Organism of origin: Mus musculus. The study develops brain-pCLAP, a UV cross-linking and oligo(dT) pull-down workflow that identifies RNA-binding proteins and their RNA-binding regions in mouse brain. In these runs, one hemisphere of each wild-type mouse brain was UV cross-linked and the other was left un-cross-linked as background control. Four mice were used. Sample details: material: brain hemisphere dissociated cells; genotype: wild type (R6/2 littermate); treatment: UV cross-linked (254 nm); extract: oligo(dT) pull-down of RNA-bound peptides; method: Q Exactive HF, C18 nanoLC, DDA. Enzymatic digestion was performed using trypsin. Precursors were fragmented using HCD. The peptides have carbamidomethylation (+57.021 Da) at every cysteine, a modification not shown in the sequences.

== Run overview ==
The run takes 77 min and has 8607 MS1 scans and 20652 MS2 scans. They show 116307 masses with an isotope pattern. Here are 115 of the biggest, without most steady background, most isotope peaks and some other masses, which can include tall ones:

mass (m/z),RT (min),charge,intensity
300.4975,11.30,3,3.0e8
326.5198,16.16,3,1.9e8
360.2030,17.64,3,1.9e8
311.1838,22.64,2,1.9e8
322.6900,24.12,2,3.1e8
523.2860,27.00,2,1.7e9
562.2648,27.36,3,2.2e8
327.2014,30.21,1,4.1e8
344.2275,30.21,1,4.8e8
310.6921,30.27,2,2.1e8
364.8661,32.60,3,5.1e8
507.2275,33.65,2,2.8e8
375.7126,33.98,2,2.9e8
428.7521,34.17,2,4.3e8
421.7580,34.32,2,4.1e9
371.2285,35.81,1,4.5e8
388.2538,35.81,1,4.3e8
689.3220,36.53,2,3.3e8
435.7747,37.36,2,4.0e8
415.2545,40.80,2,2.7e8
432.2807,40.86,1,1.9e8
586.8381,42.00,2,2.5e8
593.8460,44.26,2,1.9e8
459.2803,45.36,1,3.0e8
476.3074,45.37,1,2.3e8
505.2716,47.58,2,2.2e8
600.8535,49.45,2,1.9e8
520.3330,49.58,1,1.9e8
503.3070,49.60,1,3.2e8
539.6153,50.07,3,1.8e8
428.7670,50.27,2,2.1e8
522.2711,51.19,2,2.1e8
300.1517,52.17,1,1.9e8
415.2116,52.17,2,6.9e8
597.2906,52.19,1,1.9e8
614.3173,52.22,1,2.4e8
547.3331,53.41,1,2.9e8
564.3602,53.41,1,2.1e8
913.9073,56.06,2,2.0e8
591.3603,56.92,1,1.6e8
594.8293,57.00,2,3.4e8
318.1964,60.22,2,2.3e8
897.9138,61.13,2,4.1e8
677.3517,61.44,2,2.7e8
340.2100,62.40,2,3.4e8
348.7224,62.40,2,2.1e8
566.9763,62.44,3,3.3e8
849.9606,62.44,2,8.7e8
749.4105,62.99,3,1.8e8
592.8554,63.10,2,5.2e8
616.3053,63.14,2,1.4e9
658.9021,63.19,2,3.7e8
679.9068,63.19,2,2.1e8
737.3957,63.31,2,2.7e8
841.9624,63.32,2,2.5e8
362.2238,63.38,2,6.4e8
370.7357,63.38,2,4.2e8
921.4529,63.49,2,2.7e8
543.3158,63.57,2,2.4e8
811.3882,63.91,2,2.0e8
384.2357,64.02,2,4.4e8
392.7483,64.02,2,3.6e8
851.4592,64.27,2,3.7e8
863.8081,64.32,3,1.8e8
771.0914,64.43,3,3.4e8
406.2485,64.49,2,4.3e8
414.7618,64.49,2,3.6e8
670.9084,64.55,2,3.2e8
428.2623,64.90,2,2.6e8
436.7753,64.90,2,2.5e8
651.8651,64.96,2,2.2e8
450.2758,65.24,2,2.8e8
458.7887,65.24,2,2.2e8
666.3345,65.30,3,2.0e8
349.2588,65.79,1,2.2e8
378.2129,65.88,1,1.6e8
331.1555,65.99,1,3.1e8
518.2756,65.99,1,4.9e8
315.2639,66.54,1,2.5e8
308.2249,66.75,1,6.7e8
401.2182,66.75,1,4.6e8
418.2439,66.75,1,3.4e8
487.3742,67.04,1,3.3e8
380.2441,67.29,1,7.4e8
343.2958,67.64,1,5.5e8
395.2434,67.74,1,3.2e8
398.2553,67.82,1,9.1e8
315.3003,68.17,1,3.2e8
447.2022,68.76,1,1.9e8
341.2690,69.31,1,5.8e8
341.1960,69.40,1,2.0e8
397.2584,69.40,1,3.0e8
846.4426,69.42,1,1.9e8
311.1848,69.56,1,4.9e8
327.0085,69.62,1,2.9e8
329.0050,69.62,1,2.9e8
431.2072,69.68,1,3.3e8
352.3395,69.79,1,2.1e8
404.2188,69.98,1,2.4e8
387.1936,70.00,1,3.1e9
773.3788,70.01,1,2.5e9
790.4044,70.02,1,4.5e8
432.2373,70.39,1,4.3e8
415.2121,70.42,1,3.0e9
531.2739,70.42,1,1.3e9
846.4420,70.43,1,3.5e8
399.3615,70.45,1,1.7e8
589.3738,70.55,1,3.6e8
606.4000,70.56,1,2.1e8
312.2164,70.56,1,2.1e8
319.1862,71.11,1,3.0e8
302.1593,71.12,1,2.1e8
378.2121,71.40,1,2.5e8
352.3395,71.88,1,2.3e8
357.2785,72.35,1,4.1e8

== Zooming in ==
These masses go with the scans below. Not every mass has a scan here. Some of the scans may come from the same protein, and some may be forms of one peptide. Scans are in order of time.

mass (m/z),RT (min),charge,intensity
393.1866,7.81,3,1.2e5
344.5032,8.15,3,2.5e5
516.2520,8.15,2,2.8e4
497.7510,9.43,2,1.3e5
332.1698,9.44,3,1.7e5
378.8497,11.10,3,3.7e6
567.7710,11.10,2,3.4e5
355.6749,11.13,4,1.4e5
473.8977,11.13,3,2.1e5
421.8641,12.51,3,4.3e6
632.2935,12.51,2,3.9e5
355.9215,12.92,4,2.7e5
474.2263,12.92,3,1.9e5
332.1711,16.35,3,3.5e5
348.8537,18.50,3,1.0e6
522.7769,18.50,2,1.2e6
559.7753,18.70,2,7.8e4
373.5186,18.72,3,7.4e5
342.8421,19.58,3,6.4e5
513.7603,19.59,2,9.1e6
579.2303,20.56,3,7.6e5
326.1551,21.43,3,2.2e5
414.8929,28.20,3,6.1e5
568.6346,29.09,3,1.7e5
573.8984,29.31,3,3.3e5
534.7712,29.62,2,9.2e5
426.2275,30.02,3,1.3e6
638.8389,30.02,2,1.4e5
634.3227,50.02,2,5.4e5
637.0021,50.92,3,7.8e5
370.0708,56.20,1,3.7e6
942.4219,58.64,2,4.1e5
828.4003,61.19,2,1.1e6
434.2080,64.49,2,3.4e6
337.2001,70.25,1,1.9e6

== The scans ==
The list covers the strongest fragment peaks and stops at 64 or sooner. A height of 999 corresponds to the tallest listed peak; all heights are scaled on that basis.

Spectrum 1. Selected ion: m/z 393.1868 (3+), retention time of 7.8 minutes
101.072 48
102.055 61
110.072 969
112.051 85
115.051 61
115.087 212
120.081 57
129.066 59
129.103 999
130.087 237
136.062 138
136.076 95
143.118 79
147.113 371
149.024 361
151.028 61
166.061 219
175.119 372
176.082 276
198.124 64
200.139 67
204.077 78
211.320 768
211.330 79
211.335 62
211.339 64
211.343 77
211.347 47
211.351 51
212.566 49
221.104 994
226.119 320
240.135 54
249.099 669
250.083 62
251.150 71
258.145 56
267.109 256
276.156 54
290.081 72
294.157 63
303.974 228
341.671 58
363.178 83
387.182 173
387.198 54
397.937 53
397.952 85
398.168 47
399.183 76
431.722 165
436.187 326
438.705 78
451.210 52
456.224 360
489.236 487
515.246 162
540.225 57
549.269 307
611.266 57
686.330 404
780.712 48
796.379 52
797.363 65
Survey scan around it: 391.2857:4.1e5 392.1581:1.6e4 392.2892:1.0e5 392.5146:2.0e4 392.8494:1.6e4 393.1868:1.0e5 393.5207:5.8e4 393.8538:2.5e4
Fragment annotation:
147.113,y1 +K
276.156,y2 +E
436.187,y3 +C
549.269,y4 +L
686.330,y5 +H
456.224,y7 2+ +PQ
267.109,b2 +EH
129.103,y1-H2O
130.087,y1-NH3
258.145,y2-H2O
796.379,y6-H2O
797.363,y6-NH3
399.183,y6-NH3 2+
249.099,b2-H2O
611.266,b5-H2O
102.055,a1
387.182,precursor-H2O 3+
363.178,HPQ internal
540.225,HLCE internal
101.072,imm Q
110.072,imm H
Top hit: EHPQHLCEK
Confidence in the match: very high
Protein: Zinc finger CCHC domain-containing protein 24 (Zcchc24, B2RVL6)

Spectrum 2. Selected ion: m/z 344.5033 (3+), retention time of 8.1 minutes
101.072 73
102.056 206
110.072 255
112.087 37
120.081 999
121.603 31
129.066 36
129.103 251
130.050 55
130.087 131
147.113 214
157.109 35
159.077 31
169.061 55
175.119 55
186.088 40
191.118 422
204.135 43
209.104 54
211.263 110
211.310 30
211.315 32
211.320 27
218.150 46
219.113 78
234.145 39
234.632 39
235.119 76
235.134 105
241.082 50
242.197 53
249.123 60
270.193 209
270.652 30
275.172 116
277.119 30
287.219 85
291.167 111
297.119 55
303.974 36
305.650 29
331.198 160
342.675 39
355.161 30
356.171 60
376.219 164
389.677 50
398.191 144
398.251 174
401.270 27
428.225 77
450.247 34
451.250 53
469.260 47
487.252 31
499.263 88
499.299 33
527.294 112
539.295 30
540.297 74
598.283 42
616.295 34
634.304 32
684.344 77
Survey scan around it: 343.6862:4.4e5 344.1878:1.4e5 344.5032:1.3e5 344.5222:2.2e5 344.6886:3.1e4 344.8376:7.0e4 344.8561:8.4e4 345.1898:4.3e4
Fragment annotation:
147.113,y1 +K
204.135,y2 +G
291.167,y3 +S
428.225,y4 +H
499.263,y5 +A
684.344,y7 +GQ
342.675,y7 2+
219.113,b2 +AF
129.103,y1-H2O
130.087,y1-NH3
305.650,y6-NH3 2+
398.191,y8-H2O 2+
191.118,a2
186.088,GQ internal
209.104,AH internal
249.123,FE-CO internal
277.119,FE internal
101.072,imm Q
102.056,imm E
110.072,imm H
120.081,imm F
Top hit: AFEGQAHSGK
Confidence in the match: very high
Protein: Solute carrier family 2, facilitated glucose transporter member 3 (Slc2a3, P32037)
Probable co-eluting peptide: RLQEETGAK, 3+, precursor 344.52. Ions: y2 218.150, b2 270.193, y3 275.172, y4 376.219, b3 398.251, b4 527.294, y6 634.304

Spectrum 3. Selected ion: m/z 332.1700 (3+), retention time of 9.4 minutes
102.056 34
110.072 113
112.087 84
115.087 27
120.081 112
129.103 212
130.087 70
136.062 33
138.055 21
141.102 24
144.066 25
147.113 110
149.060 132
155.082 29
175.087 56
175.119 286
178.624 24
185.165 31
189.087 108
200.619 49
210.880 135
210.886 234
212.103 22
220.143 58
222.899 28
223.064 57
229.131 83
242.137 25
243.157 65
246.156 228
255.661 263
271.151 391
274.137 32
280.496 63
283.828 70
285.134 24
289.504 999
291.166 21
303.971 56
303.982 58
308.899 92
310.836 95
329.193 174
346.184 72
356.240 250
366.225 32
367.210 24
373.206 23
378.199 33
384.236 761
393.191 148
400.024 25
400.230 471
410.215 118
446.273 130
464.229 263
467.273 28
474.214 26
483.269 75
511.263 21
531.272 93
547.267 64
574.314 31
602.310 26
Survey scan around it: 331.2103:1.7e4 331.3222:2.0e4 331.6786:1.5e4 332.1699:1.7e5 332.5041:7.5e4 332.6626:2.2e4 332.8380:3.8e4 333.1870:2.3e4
Fragment annotation:
175.119,y1 +R
246.156,y2 +A
393.191,y3 +M(ox)
464.229,y4 +A
271.151,b2 +RN
384.236,b3 +L
531.272,b4 +M(ox)
602.310,b5 +A
229.131,y2-NH3
329.193,y3-CH4SO
400.230,y4-CH4SO
547.267,y5-CH4SO
366.225,b3-H2O
367.210,b3-NH3
467.273,b4-CH4SO
243.157,a2
356.240,a3
574.314,a5
310.836,precursor-CH4SO 3+
112.087,imm R-NH3
Top hit: RNLM(ox)AM(ox)AR
Confidence in the match: very high
Protein: Synaptic vesicle membrane protein VAT-1 homolog (Vat1, Q62465)

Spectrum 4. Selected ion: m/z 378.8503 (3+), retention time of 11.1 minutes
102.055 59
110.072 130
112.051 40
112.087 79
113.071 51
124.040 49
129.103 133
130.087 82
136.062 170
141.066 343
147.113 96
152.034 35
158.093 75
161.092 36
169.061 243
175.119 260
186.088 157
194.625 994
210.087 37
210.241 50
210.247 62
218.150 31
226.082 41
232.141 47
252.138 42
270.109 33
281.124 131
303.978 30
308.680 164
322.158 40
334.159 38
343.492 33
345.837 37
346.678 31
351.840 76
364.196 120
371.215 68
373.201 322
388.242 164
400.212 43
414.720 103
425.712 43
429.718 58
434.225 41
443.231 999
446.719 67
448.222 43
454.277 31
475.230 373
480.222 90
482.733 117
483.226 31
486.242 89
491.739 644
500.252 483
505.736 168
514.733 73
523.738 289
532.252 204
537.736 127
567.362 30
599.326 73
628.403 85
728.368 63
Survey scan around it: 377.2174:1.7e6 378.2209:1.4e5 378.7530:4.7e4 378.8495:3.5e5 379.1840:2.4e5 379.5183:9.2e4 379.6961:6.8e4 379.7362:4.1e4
Fragment annotation:
175.119,y1 +R
388.242,y3 +GR
194.625,y3 2+
252.138,y4 2+ +D
308.680,y5 2+ +L
373.201,y6 2+ +E
446.719,y7 2+ +M(ox)
475.230,y8 2+ +G
532.252,y9 2+ +N
186.088,b2 +AN
371.215,y3-NH3
486.242,y4-NH3
599.326,y5-NH3
728.368,y6-NH3
364.196,y6-H2O 2+
414.720,y7-CH4SO 2+
443.231,y8-CH4SO 2+
500.252,y9-CH4SO 2+
523.738,y9-NH3 2+
169.061,b2-NH3
226.082,b3-NH3
158.093,a2
102.055,imm E
112.087,imm R-NH3
Top hit: ANGM(ox)ELDGRR
Confidence in the match: very high
Protein: Transformer-2 protein homolog beta (Tra2b, P62996) (or a close relative)

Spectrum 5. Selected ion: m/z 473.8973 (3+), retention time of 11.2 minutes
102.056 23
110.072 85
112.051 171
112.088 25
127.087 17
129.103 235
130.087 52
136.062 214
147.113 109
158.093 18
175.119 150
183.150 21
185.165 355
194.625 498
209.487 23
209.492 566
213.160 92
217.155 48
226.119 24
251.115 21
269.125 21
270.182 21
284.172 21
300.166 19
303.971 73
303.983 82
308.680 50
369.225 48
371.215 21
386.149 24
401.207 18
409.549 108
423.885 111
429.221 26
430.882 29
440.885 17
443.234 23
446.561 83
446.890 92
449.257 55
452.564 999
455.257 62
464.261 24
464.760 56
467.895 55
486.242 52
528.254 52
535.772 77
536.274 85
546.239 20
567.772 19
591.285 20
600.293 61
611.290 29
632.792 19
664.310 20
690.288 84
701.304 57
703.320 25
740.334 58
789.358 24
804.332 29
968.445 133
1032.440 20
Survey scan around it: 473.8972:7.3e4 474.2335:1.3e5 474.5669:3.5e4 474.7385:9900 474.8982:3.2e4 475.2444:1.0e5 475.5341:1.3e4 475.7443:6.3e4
Compared with scan 4, this peptide measures about 285.14 Da heavier. The peaks in common include scan 4's y1, y3 2+ and y5 2+.
Fragment annotation:
175.119,y1 +R
194.625,y3 2+ +GR
308.680,y5 2+ +LD
567.772,y10 2+
430.882,y11 3+ +R
528.254,b5
804.332,b7 +M(ox)E
1032.440,b9 +LD
158.093,y1-NH3
371.215,y3-NH3
486.242,y4-NH3
300.166,y5-NH3 2+
535.772,y10-CH4SO 2+
269.125,b2-NH3
611.290,b6-CH4SO
740.334,b7-CH4SO
968.445,b9-CH4SO
102.056,a1
452.564,precursor-CH4SO 3+
467.895,precursor-H2O 3+
112.088,imm R-NH3
536.274,y10-CH4SO 2+ M+1
Top hit: ERANGM(ox)ELDGRR
Confidence in the match: high
Protein: Transformer-2 protein homolog beta (Tra2b, P62996) (or a close relative)

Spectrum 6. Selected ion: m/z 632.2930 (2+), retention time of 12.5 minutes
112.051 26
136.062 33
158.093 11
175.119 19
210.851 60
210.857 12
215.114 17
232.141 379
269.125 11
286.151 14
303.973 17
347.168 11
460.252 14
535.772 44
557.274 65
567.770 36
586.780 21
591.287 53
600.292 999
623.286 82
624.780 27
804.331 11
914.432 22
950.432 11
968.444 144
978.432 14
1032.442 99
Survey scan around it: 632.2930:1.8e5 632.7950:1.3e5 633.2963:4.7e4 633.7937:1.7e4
Compared with scan 5, the neutral mass is about 156.10 Da lighter. Shared peaks include that scan's b7, b9 and y1.
Fragment annotation:
175.119,y1 +R
232.141,y2 +G
347.168,y3 +D
460.252,y4 +L
978.432,y9
567.770,y10 2+ +R
286.151,b2 +ER
804.331,b7
1032.442,b9 +LD
158.093,y1-NH3
215.114,y2-NH3
914.432,y9-CH4SO
535.772,y10-CH4SO 2+
269.125,b2-NH3
968.444,b9-CH4SO
600.292,precursor-CH4SO 2+
623.286,precursor-H2O 2+
Top hit: ERANGM(ox)ELDGR
Confidence in the match: very high
Protein: Transformer-2 protein homolog beta (Tra2b, P62996) (or a close relative)

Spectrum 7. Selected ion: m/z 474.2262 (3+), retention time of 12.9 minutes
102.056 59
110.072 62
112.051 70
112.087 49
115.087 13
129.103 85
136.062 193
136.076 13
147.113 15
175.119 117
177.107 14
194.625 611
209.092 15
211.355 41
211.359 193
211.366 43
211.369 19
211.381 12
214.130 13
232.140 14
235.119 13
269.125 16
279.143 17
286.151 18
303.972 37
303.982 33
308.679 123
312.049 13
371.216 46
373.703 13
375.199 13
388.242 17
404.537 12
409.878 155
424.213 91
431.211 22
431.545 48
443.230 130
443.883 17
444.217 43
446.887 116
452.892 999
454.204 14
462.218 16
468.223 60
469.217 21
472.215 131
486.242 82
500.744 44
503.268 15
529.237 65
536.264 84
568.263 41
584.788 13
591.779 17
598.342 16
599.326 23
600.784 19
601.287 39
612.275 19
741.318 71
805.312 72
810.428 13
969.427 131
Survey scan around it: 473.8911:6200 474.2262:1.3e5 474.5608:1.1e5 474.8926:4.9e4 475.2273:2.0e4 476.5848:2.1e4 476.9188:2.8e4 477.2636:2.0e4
Relative to scan 5, the neutral mass is about 0.99 Da heavier. The peaks in common include scan 5's y1, y3 2+ and y5 2+. Moved by the same mass, divided by the ion's charge: scan 5's b5 to 529.237, b7 to 805.312, y10 2+ to 568.263, y11 3+ to 431.211.
Fragment annotation:
175.119,y1 +R
388.242,y3 +GR
194.625,y3 2+
503.268,y4 +D
308.679,y5 2+ +L
568.263,y10 2+
431.211,y11 3+ +R
286.151,b2 +ER
472.215,b4 +AN(deam)
529.237,b5 +G
805.312,b7 +M(ox)E
371.216,y3-NH3
486.242,y4-NH3
598.342,y5-H2O
599.326,y5-NH3
536.264,y10-CH4SO 2+
269.125,b2-NH3
454.204,b4-H2O
612.275,b6-CH4SO
741.318,b7-CH4SO
969.427,b9-CH4SO
102.056,a1
444.217,a4
452.892,precursor-CH4SO 3+
468.223,precursor-H2O 3+
112.087,imm R-NH3
Top hit: ERAN(deam)GM(ox)ELDGRR
Confidence in the match: very high
Protein: Transformer-2 protein homolog beta (Tra2b, P62996) (or a close relative)

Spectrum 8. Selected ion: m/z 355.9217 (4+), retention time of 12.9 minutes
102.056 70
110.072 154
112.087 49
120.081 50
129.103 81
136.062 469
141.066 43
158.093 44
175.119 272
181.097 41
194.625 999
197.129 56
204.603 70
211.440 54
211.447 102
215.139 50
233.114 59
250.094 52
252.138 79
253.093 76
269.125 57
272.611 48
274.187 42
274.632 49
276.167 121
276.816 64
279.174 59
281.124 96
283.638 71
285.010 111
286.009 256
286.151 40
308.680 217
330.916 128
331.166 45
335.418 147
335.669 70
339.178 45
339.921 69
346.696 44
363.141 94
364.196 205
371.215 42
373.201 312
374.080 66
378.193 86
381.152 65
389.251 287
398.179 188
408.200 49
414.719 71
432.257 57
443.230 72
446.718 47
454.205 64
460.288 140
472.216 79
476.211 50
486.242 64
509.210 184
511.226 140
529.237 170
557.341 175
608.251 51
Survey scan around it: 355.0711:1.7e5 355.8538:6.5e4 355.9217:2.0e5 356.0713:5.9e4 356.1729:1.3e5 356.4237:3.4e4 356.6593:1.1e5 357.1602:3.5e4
Same neutral mass as scan 7, at another charge and at about the same time. Recurring here: that scan's b2, b4, b5, y1, y3 2+ and y5 2+.
Fragment annotation:
175.119,y1 +R
194.625,y3 2+ +GR
252.138,y4 2+ +D
308.680,y5 2+ +L
373.201,y6 2+ +E
446.718,y7 2+ +M(ox)
286.151,b2 +ER
472.216,b4 +AN(deam)
529.237,b5 +G
158.093,y1-NH3
371.215,y3-NH3
486.242,y4-NH3
364.196,y6-H2O 2+
414.719,y7-CH4SO 2+
269.125,b2-NH3
339.178,b3-H2O
454.205,b4-H2O
511.226,b5-H2O
102.056,a1
339.921,precursor-CH4SO 4+
112.087,imm R-NH3
Top hit: ERAN(deam)GM(ox)ELDGRR
Confidence in the match: very high
Protein: Transformer-2 protein homolog beta (Tra2b, P62996) (or a close relative)

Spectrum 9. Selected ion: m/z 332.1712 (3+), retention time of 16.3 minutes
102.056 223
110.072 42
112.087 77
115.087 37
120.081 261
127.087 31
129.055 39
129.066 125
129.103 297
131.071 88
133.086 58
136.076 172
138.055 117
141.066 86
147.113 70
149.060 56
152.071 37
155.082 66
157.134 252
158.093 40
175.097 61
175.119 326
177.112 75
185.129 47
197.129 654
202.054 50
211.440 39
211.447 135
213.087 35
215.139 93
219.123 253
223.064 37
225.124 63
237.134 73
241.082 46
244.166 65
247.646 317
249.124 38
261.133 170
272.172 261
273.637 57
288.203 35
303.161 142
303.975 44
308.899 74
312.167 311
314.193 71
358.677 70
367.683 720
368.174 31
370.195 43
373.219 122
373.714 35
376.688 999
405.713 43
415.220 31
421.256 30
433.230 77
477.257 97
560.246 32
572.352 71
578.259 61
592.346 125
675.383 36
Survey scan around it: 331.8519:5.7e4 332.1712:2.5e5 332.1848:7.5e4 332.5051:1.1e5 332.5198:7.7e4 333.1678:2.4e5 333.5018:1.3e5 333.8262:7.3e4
Fragment annotation:
175.119,y1 +R
247.646,y3 2+ +YR
312.167,y4 2+ +E
376.688,y5 2+ +E
433.230,y6 2+ +L
158.093,y1-NH3
314.193,y2-NH3
477.257,y3-NH3
303.161,y4-H2O 2+
367.683,y5-H2O 2+
368.174,y5-NH3 2+
225.124,b2-H2O
102.056,a1
215.139,a2
578.259,EEYR internal
112.087,imm R-NH3
136.076,imm Y
Top hit: ELEEYRR
Confidence in the match: very high
Protein: Alpha-adducin (Add1, Q9QYC0)

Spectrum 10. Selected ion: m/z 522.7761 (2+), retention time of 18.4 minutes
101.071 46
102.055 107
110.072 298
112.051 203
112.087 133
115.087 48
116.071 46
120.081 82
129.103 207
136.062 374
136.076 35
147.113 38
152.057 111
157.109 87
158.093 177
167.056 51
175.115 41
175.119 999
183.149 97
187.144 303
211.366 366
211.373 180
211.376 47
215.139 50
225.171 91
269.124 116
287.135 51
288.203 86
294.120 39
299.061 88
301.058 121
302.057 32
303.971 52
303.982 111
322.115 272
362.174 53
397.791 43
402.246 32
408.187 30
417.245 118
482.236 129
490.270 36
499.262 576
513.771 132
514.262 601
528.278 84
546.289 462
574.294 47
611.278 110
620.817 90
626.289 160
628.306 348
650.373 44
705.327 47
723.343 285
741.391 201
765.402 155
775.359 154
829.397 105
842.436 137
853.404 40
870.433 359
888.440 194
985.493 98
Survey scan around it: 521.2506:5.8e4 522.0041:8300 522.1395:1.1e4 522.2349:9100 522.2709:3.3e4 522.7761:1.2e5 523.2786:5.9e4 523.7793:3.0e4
Fragment annotation:
175.119,y1 +R
417.245,y3 +IE
546.289,y4 +E
775.359,y6 +ND
888.440,y7 +I
499.262,b4
628.306,b5 +E
741.391,b6 +I
870.433,b7 +E
157.109,y1-H2O
158.093,y1-NH3
287.135,y2-NH3
528.278,y4-H2O
482.236,b4-NH3
611.278,b5-NH3
853.404,b7-NH3
842.436,a7
513.771,precursor-H2O 2+
514.262,precursor-NH3 2+
102.055,imm E
112.087,imm R-NH3
Top hit: RINDEIER
Confidence in the match: very high
Protein: Guanine nucleotide-binding protein G(q) subunit alpha (Gnaq, P21279)

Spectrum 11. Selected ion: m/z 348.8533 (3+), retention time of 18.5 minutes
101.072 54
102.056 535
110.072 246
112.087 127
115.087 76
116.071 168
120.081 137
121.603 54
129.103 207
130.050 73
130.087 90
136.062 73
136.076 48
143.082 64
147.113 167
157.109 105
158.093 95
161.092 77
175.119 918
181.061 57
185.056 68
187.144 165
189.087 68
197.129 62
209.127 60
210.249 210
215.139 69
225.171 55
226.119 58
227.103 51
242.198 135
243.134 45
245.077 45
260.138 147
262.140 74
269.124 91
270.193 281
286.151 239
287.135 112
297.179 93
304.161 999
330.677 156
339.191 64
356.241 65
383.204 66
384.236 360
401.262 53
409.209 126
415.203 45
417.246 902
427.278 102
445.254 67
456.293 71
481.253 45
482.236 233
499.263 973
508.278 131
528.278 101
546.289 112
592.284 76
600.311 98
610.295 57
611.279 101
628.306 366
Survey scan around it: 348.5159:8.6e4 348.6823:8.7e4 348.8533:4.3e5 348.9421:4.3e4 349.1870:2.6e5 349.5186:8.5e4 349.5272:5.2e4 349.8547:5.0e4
Same neutral mass as scan 10, in a different charge state and at about the same time. The peaks in common include that scan's b4, b5, y1, y3 and y4.
Fragment annotation:
175.119,y1 +R
304.161,y2 +E
417.246,y3 +I
209.127,y3 2+
546.289,y4 +E
270.193,b2 +RI
384.236,b3 +N
499.263,b4 +D
628.306,b5 +E
157.109,y1-H2O
158.093,y1-NH3
286.151,y2-H2O
287.135,y2-NH3
528.278,y4-H2O
481.253,b4-H2O
482.236,b4-NH3
610.295,b5-H2O
611.279,b5-NH3
242.198,a2
356.241,a3
600.311,a5
215.139,EI-CO internal
243.134,EI internal
245.077,DE internal
102.056,imm E
112.087,imm R-NH3
Top hit: RINDEIER
Confidence in the match: very high
Protein: Guanine nucleotide-binding protein G(q) subunit alpha (Gnaq, P21279)

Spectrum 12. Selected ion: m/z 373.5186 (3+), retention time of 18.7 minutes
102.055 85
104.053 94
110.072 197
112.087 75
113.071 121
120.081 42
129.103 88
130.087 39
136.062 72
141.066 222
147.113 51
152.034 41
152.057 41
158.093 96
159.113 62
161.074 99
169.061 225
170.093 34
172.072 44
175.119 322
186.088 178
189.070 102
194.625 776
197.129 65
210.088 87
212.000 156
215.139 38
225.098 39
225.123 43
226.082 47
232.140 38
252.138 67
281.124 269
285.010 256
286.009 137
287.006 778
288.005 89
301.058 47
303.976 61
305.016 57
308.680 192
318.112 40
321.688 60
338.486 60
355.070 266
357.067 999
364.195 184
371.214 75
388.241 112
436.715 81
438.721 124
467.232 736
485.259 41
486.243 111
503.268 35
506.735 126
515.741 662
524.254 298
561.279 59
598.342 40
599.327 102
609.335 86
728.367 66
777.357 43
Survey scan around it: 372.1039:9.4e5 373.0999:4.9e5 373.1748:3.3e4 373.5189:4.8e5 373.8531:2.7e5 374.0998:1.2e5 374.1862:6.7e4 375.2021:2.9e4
Relative to scan 4, the neutral mass is about 16.00 Da lighter. Shared peaks include scan 4's b2, y1, y3, y3 2+, y4 2+ and y5 2+. Moved by the same mass, divided by the ion's charge: that scan's y7 2+ to 438.721, y8 2+ to 467.232, y9 2+ to 524.254.
Fragment annotation:
175.119,y1 +R
388.241,y3 +GR
194.625,y3 2+
503.268,y4 +D
252.138,y4 2+
308.680,y5 2+ +L
438.721,y7 2+ +ME
467.232,y8 2+ +G
524.254,y9 2+ +N
186.088,b2 +AN
371.214,y3-NH3
485.259,y4-H2O
486.243,y4-NH3
598.342,y5-H2O
599.327,y5-NH3
728.367,y6-NH3
364.195,y6-H2O 2+
515.741,y9-NH3 2+
169.061,b2-NH3
225.098,b3-H2O
226.082,b3-NH3
158.093,a2
161.074,GM-CO internal
172.072,NG internal
189.070,GM internal
318.112,GME internal
102.055,imm E
104.053,imm M
112.087,imm R-NH3
Top hit: ANGMELDGRR
Confidence in the match: very high
Protein: Transformer-2 protein homolog beta (Tra2b, P62996) (or a close relative)

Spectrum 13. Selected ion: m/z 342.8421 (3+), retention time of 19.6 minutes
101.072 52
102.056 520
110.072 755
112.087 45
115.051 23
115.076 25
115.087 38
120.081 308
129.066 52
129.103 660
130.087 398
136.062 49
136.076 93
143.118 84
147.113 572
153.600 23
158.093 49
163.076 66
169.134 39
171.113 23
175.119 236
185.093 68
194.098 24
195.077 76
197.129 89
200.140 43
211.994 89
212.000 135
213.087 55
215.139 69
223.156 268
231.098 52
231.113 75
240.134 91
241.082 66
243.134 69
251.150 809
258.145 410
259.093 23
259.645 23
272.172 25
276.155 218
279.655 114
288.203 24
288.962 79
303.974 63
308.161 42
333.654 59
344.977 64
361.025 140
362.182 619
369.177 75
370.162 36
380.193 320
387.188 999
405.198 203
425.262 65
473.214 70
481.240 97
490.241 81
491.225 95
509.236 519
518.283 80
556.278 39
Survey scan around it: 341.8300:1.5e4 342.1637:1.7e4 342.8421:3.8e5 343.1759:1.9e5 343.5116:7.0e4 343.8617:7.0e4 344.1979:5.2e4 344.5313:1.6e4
Fragment annotation:
147.113,y1 +K
276.155,y2 +E
405.198,y3 +E
518.283,y4 +L
259.645,y4 2+
251.150,b2 +HL
380.193,b3 +E
509.236,b4 +E
129.103,y1-H2O
130.087,y1-NH3
258.145,y2-H2O
387.188,y3-H2O
194.098,y3-H2O 2+
362.182,b3-H2O
491.225,b4-H2O
223.156,a2
481.240,a4
215.139,LE-CO internal
231.098,EE-CO internal
241.082,EE-H2O internal
243.134,LE internal
259.093,EE internal
102.056,imm E
110.072,imm H
Top hit: HLEELEEK
Confidence in the match: very high
Protein: Ras GTPase-activating protein-binding protein 2 (G3bp2, P97379)

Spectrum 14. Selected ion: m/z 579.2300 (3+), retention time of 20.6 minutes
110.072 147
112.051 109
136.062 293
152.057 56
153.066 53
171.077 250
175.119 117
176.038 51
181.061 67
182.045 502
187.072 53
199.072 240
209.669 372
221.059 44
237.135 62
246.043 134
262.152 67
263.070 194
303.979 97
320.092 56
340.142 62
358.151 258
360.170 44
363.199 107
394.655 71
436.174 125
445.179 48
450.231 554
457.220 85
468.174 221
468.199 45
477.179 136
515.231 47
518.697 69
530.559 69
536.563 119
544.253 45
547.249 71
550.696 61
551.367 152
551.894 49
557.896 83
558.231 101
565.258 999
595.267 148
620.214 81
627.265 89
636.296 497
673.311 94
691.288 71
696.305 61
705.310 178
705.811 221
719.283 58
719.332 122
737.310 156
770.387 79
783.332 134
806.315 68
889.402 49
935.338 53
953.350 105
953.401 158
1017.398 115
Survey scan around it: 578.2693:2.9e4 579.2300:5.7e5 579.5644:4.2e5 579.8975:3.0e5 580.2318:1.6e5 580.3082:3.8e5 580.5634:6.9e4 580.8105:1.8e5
Fragment annotation:
175.119,y1 +R
262.152,y2 +S
363.199,y3 +T
450.231,y4 +S
565.258,y5 +D
636.296,y6 +A
1017.398,y9 +SMM(diox)
627.265,y11 2+ +HV
737.310,y13 2+ +GY
263.070,b2 +DM(ox)
320.092,b3 +G
620.214,b5 +YH
719.283,b6 +V
806.315,b7 +S
550.696,b9 2+ +MM(diox)
547.249,y5-H2O
199.072,b2-CH4SO
394.655,b7-H2O 2+
691.288,a6
557.896,precursor-CH4SO 3+
358.151,GYH internal
457.220,GYHV internal
110.072,imm H
558.231,precursor-CH4SO 3+ M+1
Top hit: DM(ox)GYHVSMM(diox)ADSTSR
Confidence in the match: low
Also possible: DM(ox)GYHVSM(diox)MADSTSR - low
Protein: V-type proton ATPase catalytic subunit A (Atp6v1a, P50516)

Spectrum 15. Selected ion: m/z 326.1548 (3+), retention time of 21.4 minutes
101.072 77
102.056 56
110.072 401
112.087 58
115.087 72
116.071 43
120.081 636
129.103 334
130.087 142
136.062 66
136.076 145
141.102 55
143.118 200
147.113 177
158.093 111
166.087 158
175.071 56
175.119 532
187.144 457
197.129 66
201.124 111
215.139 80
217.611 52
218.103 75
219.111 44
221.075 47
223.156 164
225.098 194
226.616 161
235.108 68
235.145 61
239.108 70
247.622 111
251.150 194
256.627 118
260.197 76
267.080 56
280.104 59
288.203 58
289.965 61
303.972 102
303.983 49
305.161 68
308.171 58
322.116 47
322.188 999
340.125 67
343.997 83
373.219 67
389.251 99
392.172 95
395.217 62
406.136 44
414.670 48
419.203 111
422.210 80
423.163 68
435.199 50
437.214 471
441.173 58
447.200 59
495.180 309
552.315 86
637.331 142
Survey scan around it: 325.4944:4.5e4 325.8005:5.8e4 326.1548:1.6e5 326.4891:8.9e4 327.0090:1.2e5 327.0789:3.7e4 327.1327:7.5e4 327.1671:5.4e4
Fragment annotation:
175.119,y1 +R
322.188,y2 +F
437.214,y3 +D
219.111,y3 2+
637.331,y5 +TV
340.125,b3 +DSH
441.173,b4 +T
158.093,y1-NH3
305.161,y2-NH3
419.203,y3-H2O
422.210,y7-H2O 2+
322.116,b3-H2O
423.163,b4-H2O
175.071,a2
201.124,TV internal
225.098,SH internal
110.072,imm H
112.087,imm R-NH3
120.081,imm F
Top hit: DSHTVDFR
Confidence in the match: very high
Protein: RNA binding motif protein 6 (Rbm6, S4R1W5)

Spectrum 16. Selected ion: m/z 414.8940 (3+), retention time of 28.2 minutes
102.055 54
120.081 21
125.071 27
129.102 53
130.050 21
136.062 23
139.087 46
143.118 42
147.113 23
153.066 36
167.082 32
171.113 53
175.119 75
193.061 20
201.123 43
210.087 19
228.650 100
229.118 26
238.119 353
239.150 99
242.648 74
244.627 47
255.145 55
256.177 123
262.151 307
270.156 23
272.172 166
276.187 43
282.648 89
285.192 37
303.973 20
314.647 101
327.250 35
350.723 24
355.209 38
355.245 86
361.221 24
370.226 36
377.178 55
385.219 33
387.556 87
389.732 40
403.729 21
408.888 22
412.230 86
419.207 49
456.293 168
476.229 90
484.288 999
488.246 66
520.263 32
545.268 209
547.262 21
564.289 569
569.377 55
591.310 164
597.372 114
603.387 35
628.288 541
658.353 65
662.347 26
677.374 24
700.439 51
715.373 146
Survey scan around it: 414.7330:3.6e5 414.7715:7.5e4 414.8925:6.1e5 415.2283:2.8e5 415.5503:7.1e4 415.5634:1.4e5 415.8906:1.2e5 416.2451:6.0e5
Fragment annotation:
175.119,y1 +R
272.172,y2 +P
419.207,y3 +M(ox)
476.229,y4 +G
256.177,b2 +VR
355.245,b3 +V
484.288,b4 +E
242.648,b4 2+
597.372,b5 +L
255.145,y2-NH3
355.209,y3-CH4SO
412.230,y4-CH4SO
628.288,y6-H2O
314.647,y6-H2O 2+
239.150,b2-NH3
120.081,b2-NH3 2+
403.729,b8-H2O 2+
327.250,a3
456.293,a4
569.377,a5
408.888,precursor-H2O 3+
201.123,LS internal
229.118,VE internal
385.219,RVE internal
102.055,imm E
Top hit: VRVELST(-h2o)GM(ox)PR
Confidence in the match: low
Also possible: VRVELS(-h2o)TGM(ox)PR - very low
Protein: Serine/arginine-rich splicing factor 7 (Srsf7, Q8BL97)

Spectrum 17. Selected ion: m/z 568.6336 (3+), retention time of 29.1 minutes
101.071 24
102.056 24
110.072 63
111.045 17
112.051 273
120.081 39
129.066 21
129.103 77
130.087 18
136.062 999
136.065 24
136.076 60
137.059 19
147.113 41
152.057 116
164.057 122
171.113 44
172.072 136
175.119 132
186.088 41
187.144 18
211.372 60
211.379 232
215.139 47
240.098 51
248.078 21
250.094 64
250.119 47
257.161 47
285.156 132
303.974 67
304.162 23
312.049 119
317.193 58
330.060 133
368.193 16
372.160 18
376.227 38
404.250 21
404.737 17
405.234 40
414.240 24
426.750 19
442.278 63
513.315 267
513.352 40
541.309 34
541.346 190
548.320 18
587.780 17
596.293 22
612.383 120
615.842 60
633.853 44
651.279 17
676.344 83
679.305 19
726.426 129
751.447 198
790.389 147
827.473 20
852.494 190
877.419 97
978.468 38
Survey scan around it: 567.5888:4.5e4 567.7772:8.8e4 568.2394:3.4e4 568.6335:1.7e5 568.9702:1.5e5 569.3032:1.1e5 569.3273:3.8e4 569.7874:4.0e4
Fragment annotation:
175.119,y1 +R
317.193,y3 +AA
513.315,y5 +PV
257.161,y5 2+
676.344,y6 +M(diox)
790.389,y7 +N
877.419,y8 +S
978.468,y9 +T
442.278,b4
541.346,b5 +V
612.383,b6 +A
726.426,b7 +N
827.473,b8 +T
414.240,b8 2+
596.293,b11 2+ +SNM(diox)
405.234,b8-H2O 2+
587.780,b11-NH3 2+
513.352,a5
285.156,VAN internal
Top hit: RTALVANTSNM(diox)PVAAR
Confidence in the match: high
Protein: V-type proton ATPase catalytic subunit A (Atp6v1a, P50516)

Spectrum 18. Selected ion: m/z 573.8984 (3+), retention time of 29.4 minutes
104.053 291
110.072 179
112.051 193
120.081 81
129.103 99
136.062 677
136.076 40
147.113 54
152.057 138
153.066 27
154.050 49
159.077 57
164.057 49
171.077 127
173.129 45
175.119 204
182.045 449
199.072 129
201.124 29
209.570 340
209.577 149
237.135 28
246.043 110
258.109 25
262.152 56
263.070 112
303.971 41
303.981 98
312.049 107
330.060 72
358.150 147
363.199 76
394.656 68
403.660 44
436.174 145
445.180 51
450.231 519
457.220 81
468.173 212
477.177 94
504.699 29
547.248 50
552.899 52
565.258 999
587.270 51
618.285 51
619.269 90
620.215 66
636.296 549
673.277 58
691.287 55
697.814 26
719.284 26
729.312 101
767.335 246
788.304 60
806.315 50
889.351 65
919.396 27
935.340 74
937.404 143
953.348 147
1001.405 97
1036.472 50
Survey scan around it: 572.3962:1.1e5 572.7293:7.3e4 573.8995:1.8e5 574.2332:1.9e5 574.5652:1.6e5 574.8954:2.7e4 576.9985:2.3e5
Fragment annotation:
175.119,y1 +R
262.152,y2 +S
363.199,y3 +T
450.231,y4 +S
565.258,y5 +D
636.296,y6 +A
767.335,y7 +M
1001.405,y9 +SM(ox)
619.269,y11 2+ +HV
729.312,y13 2+ +GY
263.070,b2 +DM(ox)
620.215,b5 +GYH
719.284,b6 +V
806.315,b7 +S
403.660,b7 2+
953.348,b8 +M(ox)
477.177,b8 2+
547.248,y5-H2O
618.285,y6-H2O
937.404,y9-CH4SO
1036.472,y10-CH4SO
587.270,y11-CH4SO 2+
199.072,b2-CH4SO
788.304,b7-H2O
394.656,b7-H2O 2+
889.351,b8-CH4SO
935.340,b8-H2O
468.173,b8-H2O 2+
691.287,a6
237.135,HV internal
358.150,GYH internal
457.220,GYHV internal
104.053,imm M
110.072,imm H
136.076,imm Y
Top hit: DM(ox)GYHVSM(ox)MADSTSR
Confidence in the match: very high
Protein: V-type proton ATPase catalytic subunit A (Atp6v1a, P50516)

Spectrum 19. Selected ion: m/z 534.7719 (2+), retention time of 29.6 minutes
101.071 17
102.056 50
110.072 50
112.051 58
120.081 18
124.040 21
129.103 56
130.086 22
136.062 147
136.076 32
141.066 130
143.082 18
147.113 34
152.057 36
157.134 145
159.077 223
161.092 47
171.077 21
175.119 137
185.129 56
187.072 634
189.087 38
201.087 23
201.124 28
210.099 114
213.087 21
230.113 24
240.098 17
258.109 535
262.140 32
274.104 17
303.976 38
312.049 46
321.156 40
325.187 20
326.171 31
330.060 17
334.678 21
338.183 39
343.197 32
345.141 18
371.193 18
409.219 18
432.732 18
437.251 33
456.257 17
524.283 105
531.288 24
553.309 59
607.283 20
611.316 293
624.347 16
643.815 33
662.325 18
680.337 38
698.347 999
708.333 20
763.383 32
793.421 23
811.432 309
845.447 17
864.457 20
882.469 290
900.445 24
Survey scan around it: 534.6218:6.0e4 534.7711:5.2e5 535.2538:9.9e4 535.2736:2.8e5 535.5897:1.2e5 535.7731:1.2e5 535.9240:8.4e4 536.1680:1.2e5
Fragment annotation:
175.119,y1 +R
338.183,y2 +Y
437.251,y3 +V
524.283,y4 +S
611.316,y5 +S
698.347,y6 +S
811.432,y7 +L
882.469,y8 +A
187.072,b2 +GE
258.109,b3 +A
371.193,b4 +L
321.156,y2-NH3
680.337,y6-H2O
793.421,y7-H2O
864.457,y8-H2O
432.732,y8-H2O 2+
240.098,b3-H2O
159.077,a2
230.113,a3
343.197,a4
157.134,AL-CO internal
185.129,AL internal
201.087,EA internal
201.124,LS internal
102.056,imm E
136.076,imm Y
Top hit: GEALSSSVYR
Confidence in the match: very high
Protein: Zinc finger CCHC domain-containing protein 24 (Zcchc24, B2RVL6)

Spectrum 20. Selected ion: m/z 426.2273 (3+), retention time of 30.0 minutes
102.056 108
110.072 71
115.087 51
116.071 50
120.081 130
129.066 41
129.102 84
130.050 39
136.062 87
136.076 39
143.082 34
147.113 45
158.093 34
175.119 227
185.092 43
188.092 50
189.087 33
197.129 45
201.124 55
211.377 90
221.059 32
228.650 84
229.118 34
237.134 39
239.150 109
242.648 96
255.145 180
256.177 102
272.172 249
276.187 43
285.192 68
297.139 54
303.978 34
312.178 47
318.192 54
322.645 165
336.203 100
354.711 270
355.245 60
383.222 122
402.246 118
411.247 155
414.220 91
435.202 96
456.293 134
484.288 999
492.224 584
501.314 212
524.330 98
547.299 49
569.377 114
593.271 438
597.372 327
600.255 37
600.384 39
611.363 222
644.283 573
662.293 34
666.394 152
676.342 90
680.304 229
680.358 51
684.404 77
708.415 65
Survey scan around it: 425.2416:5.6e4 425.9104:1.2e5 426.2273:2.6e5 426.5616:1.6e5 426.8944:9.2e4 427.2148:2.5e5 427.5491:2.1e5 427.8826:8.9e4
Fragment annotation:
175.119,y1 +R
272.172,y2 +P
435.202,y3 +M(diox)
492.224,y4 +G
593.271,y5 +T
297.139,y5 2+
680.304,y6 +S
256.177,b2 +VR
355.245,b3 +V
484.288,b4 +E
242.648,b4 2+
597.372,b5 +L
684.404,b6 +S
158.093,y1-NH3
255.145,y2-NH3
662.293,y6-H2O
239.150,b2-NH3
120.081,b2-NH3 2+
666.394,b6-H2O
456.293,a4
569.377,a5
189.087,ST internal
201.124,LS internal
221.059,GM(diox) internal
229.118,VE internal
102.056,imm E
Top hit: VRVELSTGM(diox)PR
Confidence in the match: high
Protein: Serine/arginine-rich splicing factor 7 (Srsf7, Q8BL97)

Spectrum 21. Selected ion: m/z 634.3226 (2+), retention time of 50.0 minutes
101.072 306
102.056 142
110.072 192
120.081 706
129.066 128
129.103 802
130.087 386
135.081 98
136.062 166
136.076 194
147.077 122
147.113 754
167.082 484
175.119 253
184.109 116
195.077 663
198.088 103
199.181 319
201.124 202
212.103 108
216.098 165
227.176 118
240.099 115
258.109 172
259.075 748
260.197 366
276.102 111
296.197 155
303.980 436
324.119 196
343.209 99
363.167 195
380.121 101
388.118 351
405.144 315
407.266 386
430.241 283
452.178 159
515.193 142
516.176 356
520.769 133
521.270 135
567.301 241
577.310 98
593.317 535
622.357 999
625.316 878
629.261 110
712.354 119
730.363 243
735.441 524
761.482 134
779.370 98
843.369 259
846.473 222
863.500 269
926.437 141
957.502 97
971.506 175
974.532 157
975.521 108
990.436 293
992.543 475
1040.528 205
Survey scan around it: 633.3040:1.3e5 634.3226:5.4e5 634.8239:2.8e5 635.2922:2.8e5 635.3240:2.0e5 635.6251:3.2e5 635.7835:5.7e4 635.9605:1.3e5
Fragment annotation:
147.113,y1 +K
260.197,y2 +L
407.266,y3 +F
622.357,y5 +SQ
735.441,y6 +I
863.500,y7 +Q
992.543,y8 +E
276.102,b2 +QM(ox)
405.144,b3 +E
129.103,y1-H2O
130.087,y1-NH3
846.473,y7-NH3
974.532,y8-H2O
975.521,y8-NH3
212.103,b2-CH4SO
259.075,b2-NH3
388.118,b3-NH3
515.193,b4-H2O
516.176,b4-NH3
629.261,b5-NH3
843.369,b7-H2O
990.436,b8-H2O
101.072,a1
625.316,precursor-H2O 2+
198.088,SQ-H2O internal
201.124,IS internal
216.098,SQ internal
240.099,EQ-H2O internal
258.109,EQ internal
363.167,SQF internal
102.056,imm E
120.081,imm F
Top hit: QM(ox)EQISQFLK
Confidence in the match: very high
Protein: Transgelin-3 (Tagln3, Q9R1Q8)

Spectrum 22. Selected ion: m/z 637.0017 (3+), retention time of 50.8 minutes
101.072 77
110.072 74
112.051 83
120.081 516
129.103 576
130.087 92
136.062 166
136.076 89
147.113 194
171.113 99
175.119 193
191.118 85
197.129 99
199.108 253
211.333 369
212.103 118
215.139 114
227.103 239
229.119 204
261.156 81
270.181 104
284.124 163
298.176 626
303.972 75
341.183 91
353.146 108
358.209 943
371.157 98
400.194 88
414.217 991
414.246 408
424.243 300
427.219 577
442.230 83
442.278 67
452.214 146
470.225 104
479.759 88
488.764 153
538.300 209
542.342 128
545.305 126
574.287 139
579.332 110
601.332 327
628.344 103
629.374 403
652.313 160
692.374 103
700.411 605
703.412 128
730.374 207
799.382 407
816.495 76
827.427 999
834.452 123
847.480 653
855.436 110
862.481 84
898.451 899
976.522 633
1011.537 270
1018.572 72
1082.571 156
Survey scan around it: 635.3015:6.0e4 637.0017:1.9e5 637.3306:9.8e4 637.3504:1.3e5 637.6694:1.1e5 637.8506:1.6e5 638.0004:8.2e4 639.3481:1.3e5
Fragment annotation:
147.113,y1 +K
261.156,y2 +N
358.209,y3 +P
601.332,y6 +GSV
730.374,y7 +E
827.427,y8 +P
414.217,y8 2+
652.313,b5
799.382,b6 +F
400.194,b6 2+
898.451,b7 +V
1011.537,b8 +L
1082.571,b9 +A
129.103,y1-H2O
130.087,y1-NH3
341.183,y3-NH3
834.452,b7-CH4SO
1018.572,b9-CH4SO
197.129,VP internal
199.108,PE-CO internal
212.103,PN internal
227.103,PE internal
284.124,PEG internal
371.157,PEGS internal
470.225,PEGSV internal
101.072,imm Q
120.081,imm F
Top hit: KFM(ox)QTFVLAPEGSVPNK
Confidence in the match: very high
Protein: Ras GTPase-activating protein-binding protein 2 (G3bp2, P97379)

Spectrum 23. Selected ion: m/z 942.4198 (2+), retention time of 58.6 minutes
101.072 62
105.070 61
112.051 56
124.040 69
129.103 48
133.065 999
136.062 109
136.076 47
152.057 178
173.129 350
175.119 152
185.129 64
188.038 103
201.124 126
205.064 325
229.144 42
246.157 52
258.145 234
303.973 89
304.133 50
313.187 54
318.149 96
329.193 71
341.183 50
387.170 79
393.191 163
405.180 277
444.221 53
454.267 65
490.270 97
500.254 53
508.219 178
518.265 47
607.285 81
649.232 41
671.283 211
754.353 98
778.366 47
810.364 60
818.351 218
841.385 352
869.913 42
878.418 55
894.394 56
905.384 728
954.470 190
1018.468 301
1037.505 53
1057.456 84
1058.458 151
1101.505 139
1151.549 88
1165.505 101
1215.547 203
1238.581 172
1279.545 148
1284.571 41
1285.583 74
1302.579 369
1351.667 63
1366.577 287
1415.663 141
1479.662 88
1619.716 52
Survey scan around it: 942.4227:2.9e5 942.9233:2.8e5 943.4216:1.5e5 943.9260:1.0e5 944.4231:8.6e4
Fragment annotation:
175.119,y1 +R
246.157,y2 +A
393.191,y3 +M(ox)
508.219,y4 +D
671.283,y5 +Y
818.351,y6 +F
905.384,y7 +S
1018.468,y8 +I
201.124,b2 +TV
258.145,b3 +G
329.193,y3-CH4SO
444.221,y4-CH4SO
607.285,y5-CH4SO
754.353,y6-CH4SO
841.385,y7-CH4SO
954.470,y8-CH4SO
1619.716,y14-CH4SO
173.129,a2
136.076,imm Y
Top hit: TVGMLSNM(diox)ISFYDM(ox)AR
Confidence in the match: moderate
Also possible: TVGM(diox)LSNMISFYDM(ox)AR - very low
Protein: V-type proton ATPase catalytic subunit A (Atp6v1a, P50516)

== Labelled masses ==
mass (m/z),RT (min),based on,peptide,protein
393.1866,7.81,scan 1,EHPQHLCEK,Zcchc24
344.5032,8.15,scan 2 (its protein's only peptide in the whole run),AFEGQAHSGK,Slc2a3 (rests on one peptide)
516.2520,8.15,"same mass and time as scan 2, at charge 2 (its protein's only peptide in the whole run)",AFEGQAHSGK,Slc2a3 (rests on one peptide)
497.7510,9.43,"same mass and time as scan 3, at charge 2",RNLM(ox)AM(ox)AR,Vat1
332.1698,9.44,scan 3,RNLM(ox)AM(ox)AR,Vat1
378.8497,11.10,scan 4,ANGM(ox)ELDGRR,Tra2b (or a close relative)
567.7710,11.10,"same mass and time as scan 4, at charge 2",ANGM(ox)ELDGRR,Tra2b (or a close relative)
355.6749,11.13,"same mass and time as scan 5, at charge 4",ERANGM(ox)ELDGRR,Tra2b (or a close relative)
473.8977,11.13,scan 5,ERANGM(ox)ELDGRR,Tra2b (or a close relative)
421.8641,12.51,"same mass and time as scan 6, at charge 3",ERANGM(ox)ELDGR,Tra2b (or a close relative)
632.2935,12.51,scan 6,ERANGM(ox)ELDGR,Tra2b (or a close relative)
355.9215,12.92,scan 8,ERAN(deam)GM(ox)ELDGRR,Tra2b (or a close relative)
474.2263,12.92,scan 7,ERAN(deam)GM(ox)ELDGRR,Tra2b (or a close relative)
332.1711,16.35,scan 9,ELEEYRR,Add1
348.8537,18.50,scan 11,RINDEIER,Gnaq
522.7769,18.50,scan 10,RINDEIER,Gnaq
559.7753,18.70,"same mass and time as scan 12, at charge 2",ANGMELDGRR,Tra2b (or a close relative)
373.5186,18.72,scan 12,ANGMELDGRR,Tra2b (or a close relative)
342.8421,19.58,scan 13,HLEELEEK,G3bp2
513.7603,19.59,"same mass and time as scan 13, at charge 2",HLEELEEK,G3bp2
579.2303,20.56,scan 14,DM(ox)GYHVSMM(diox)ADSTSR (site uncertain),Atp6v1a
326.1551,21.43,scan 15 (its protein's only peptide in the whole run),DSHTVDFR,Rbm6 (rests on one peptide)
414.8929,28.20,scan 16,VRVELST(-h2o)GM(ox)PR (site uncertain),Srsf7
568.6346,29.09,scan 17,RTALVANTSNM(diox)PVAAR,Atp6v1a
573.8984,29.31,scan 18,DM(ox)GYHVSM(ox)MADSTSR,Atp6v1a
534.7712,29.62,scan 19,GEALSSSVYR,Zcchc24
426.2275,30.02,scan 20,VRVELSTGM(diox)PR,Srsf7
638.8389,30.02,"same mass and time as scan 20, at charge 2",VRVELSTGM(diox)PR,Srsf7
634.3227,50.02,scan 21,QM(ox)EQISQFLK,Tagln3
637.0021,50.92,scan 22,KFM(ox)QTFVLAPEGSVPNK,G3bp2
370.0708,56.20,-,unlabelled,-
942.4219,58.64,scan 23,TVGMLSNM(diox)ISFYDM(ox)AR (site uncertain),Atp6v1a
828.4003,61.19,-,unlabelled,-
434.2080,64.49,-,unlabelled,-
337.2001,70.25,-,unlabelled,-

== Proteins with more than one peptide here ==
- Scans 1 and 19: 2 peptides of Zinc finger CCHC domain-containing protein 24 (Zcchc24, B2RVL6). These scans cover residues 81-90 and 221-229 of its 241 residues.
- Scans 4, 5, 6, 7, 8 and 12: 3 peptides of Transformer-2 protein homolog beta (Tra2b, P62996). These scans cover residues 177-188 of its 288 residues. Each could also come from a close relative.
- Scans 13 and 22: 2 peptides of Ras GTPase-activating protein-binding protein 2 (G3bp2, P97379). These scans cover residues 107-123 and 217-224 of its 482 residues.
- Scans 14, 17, 18 and 23: 3 peptides of V-type proton ATPase catalytic subunit A (Atp6v1a, P50516). These scans cover residues 308-323, 339-353 and 537-552 of its 617 residues.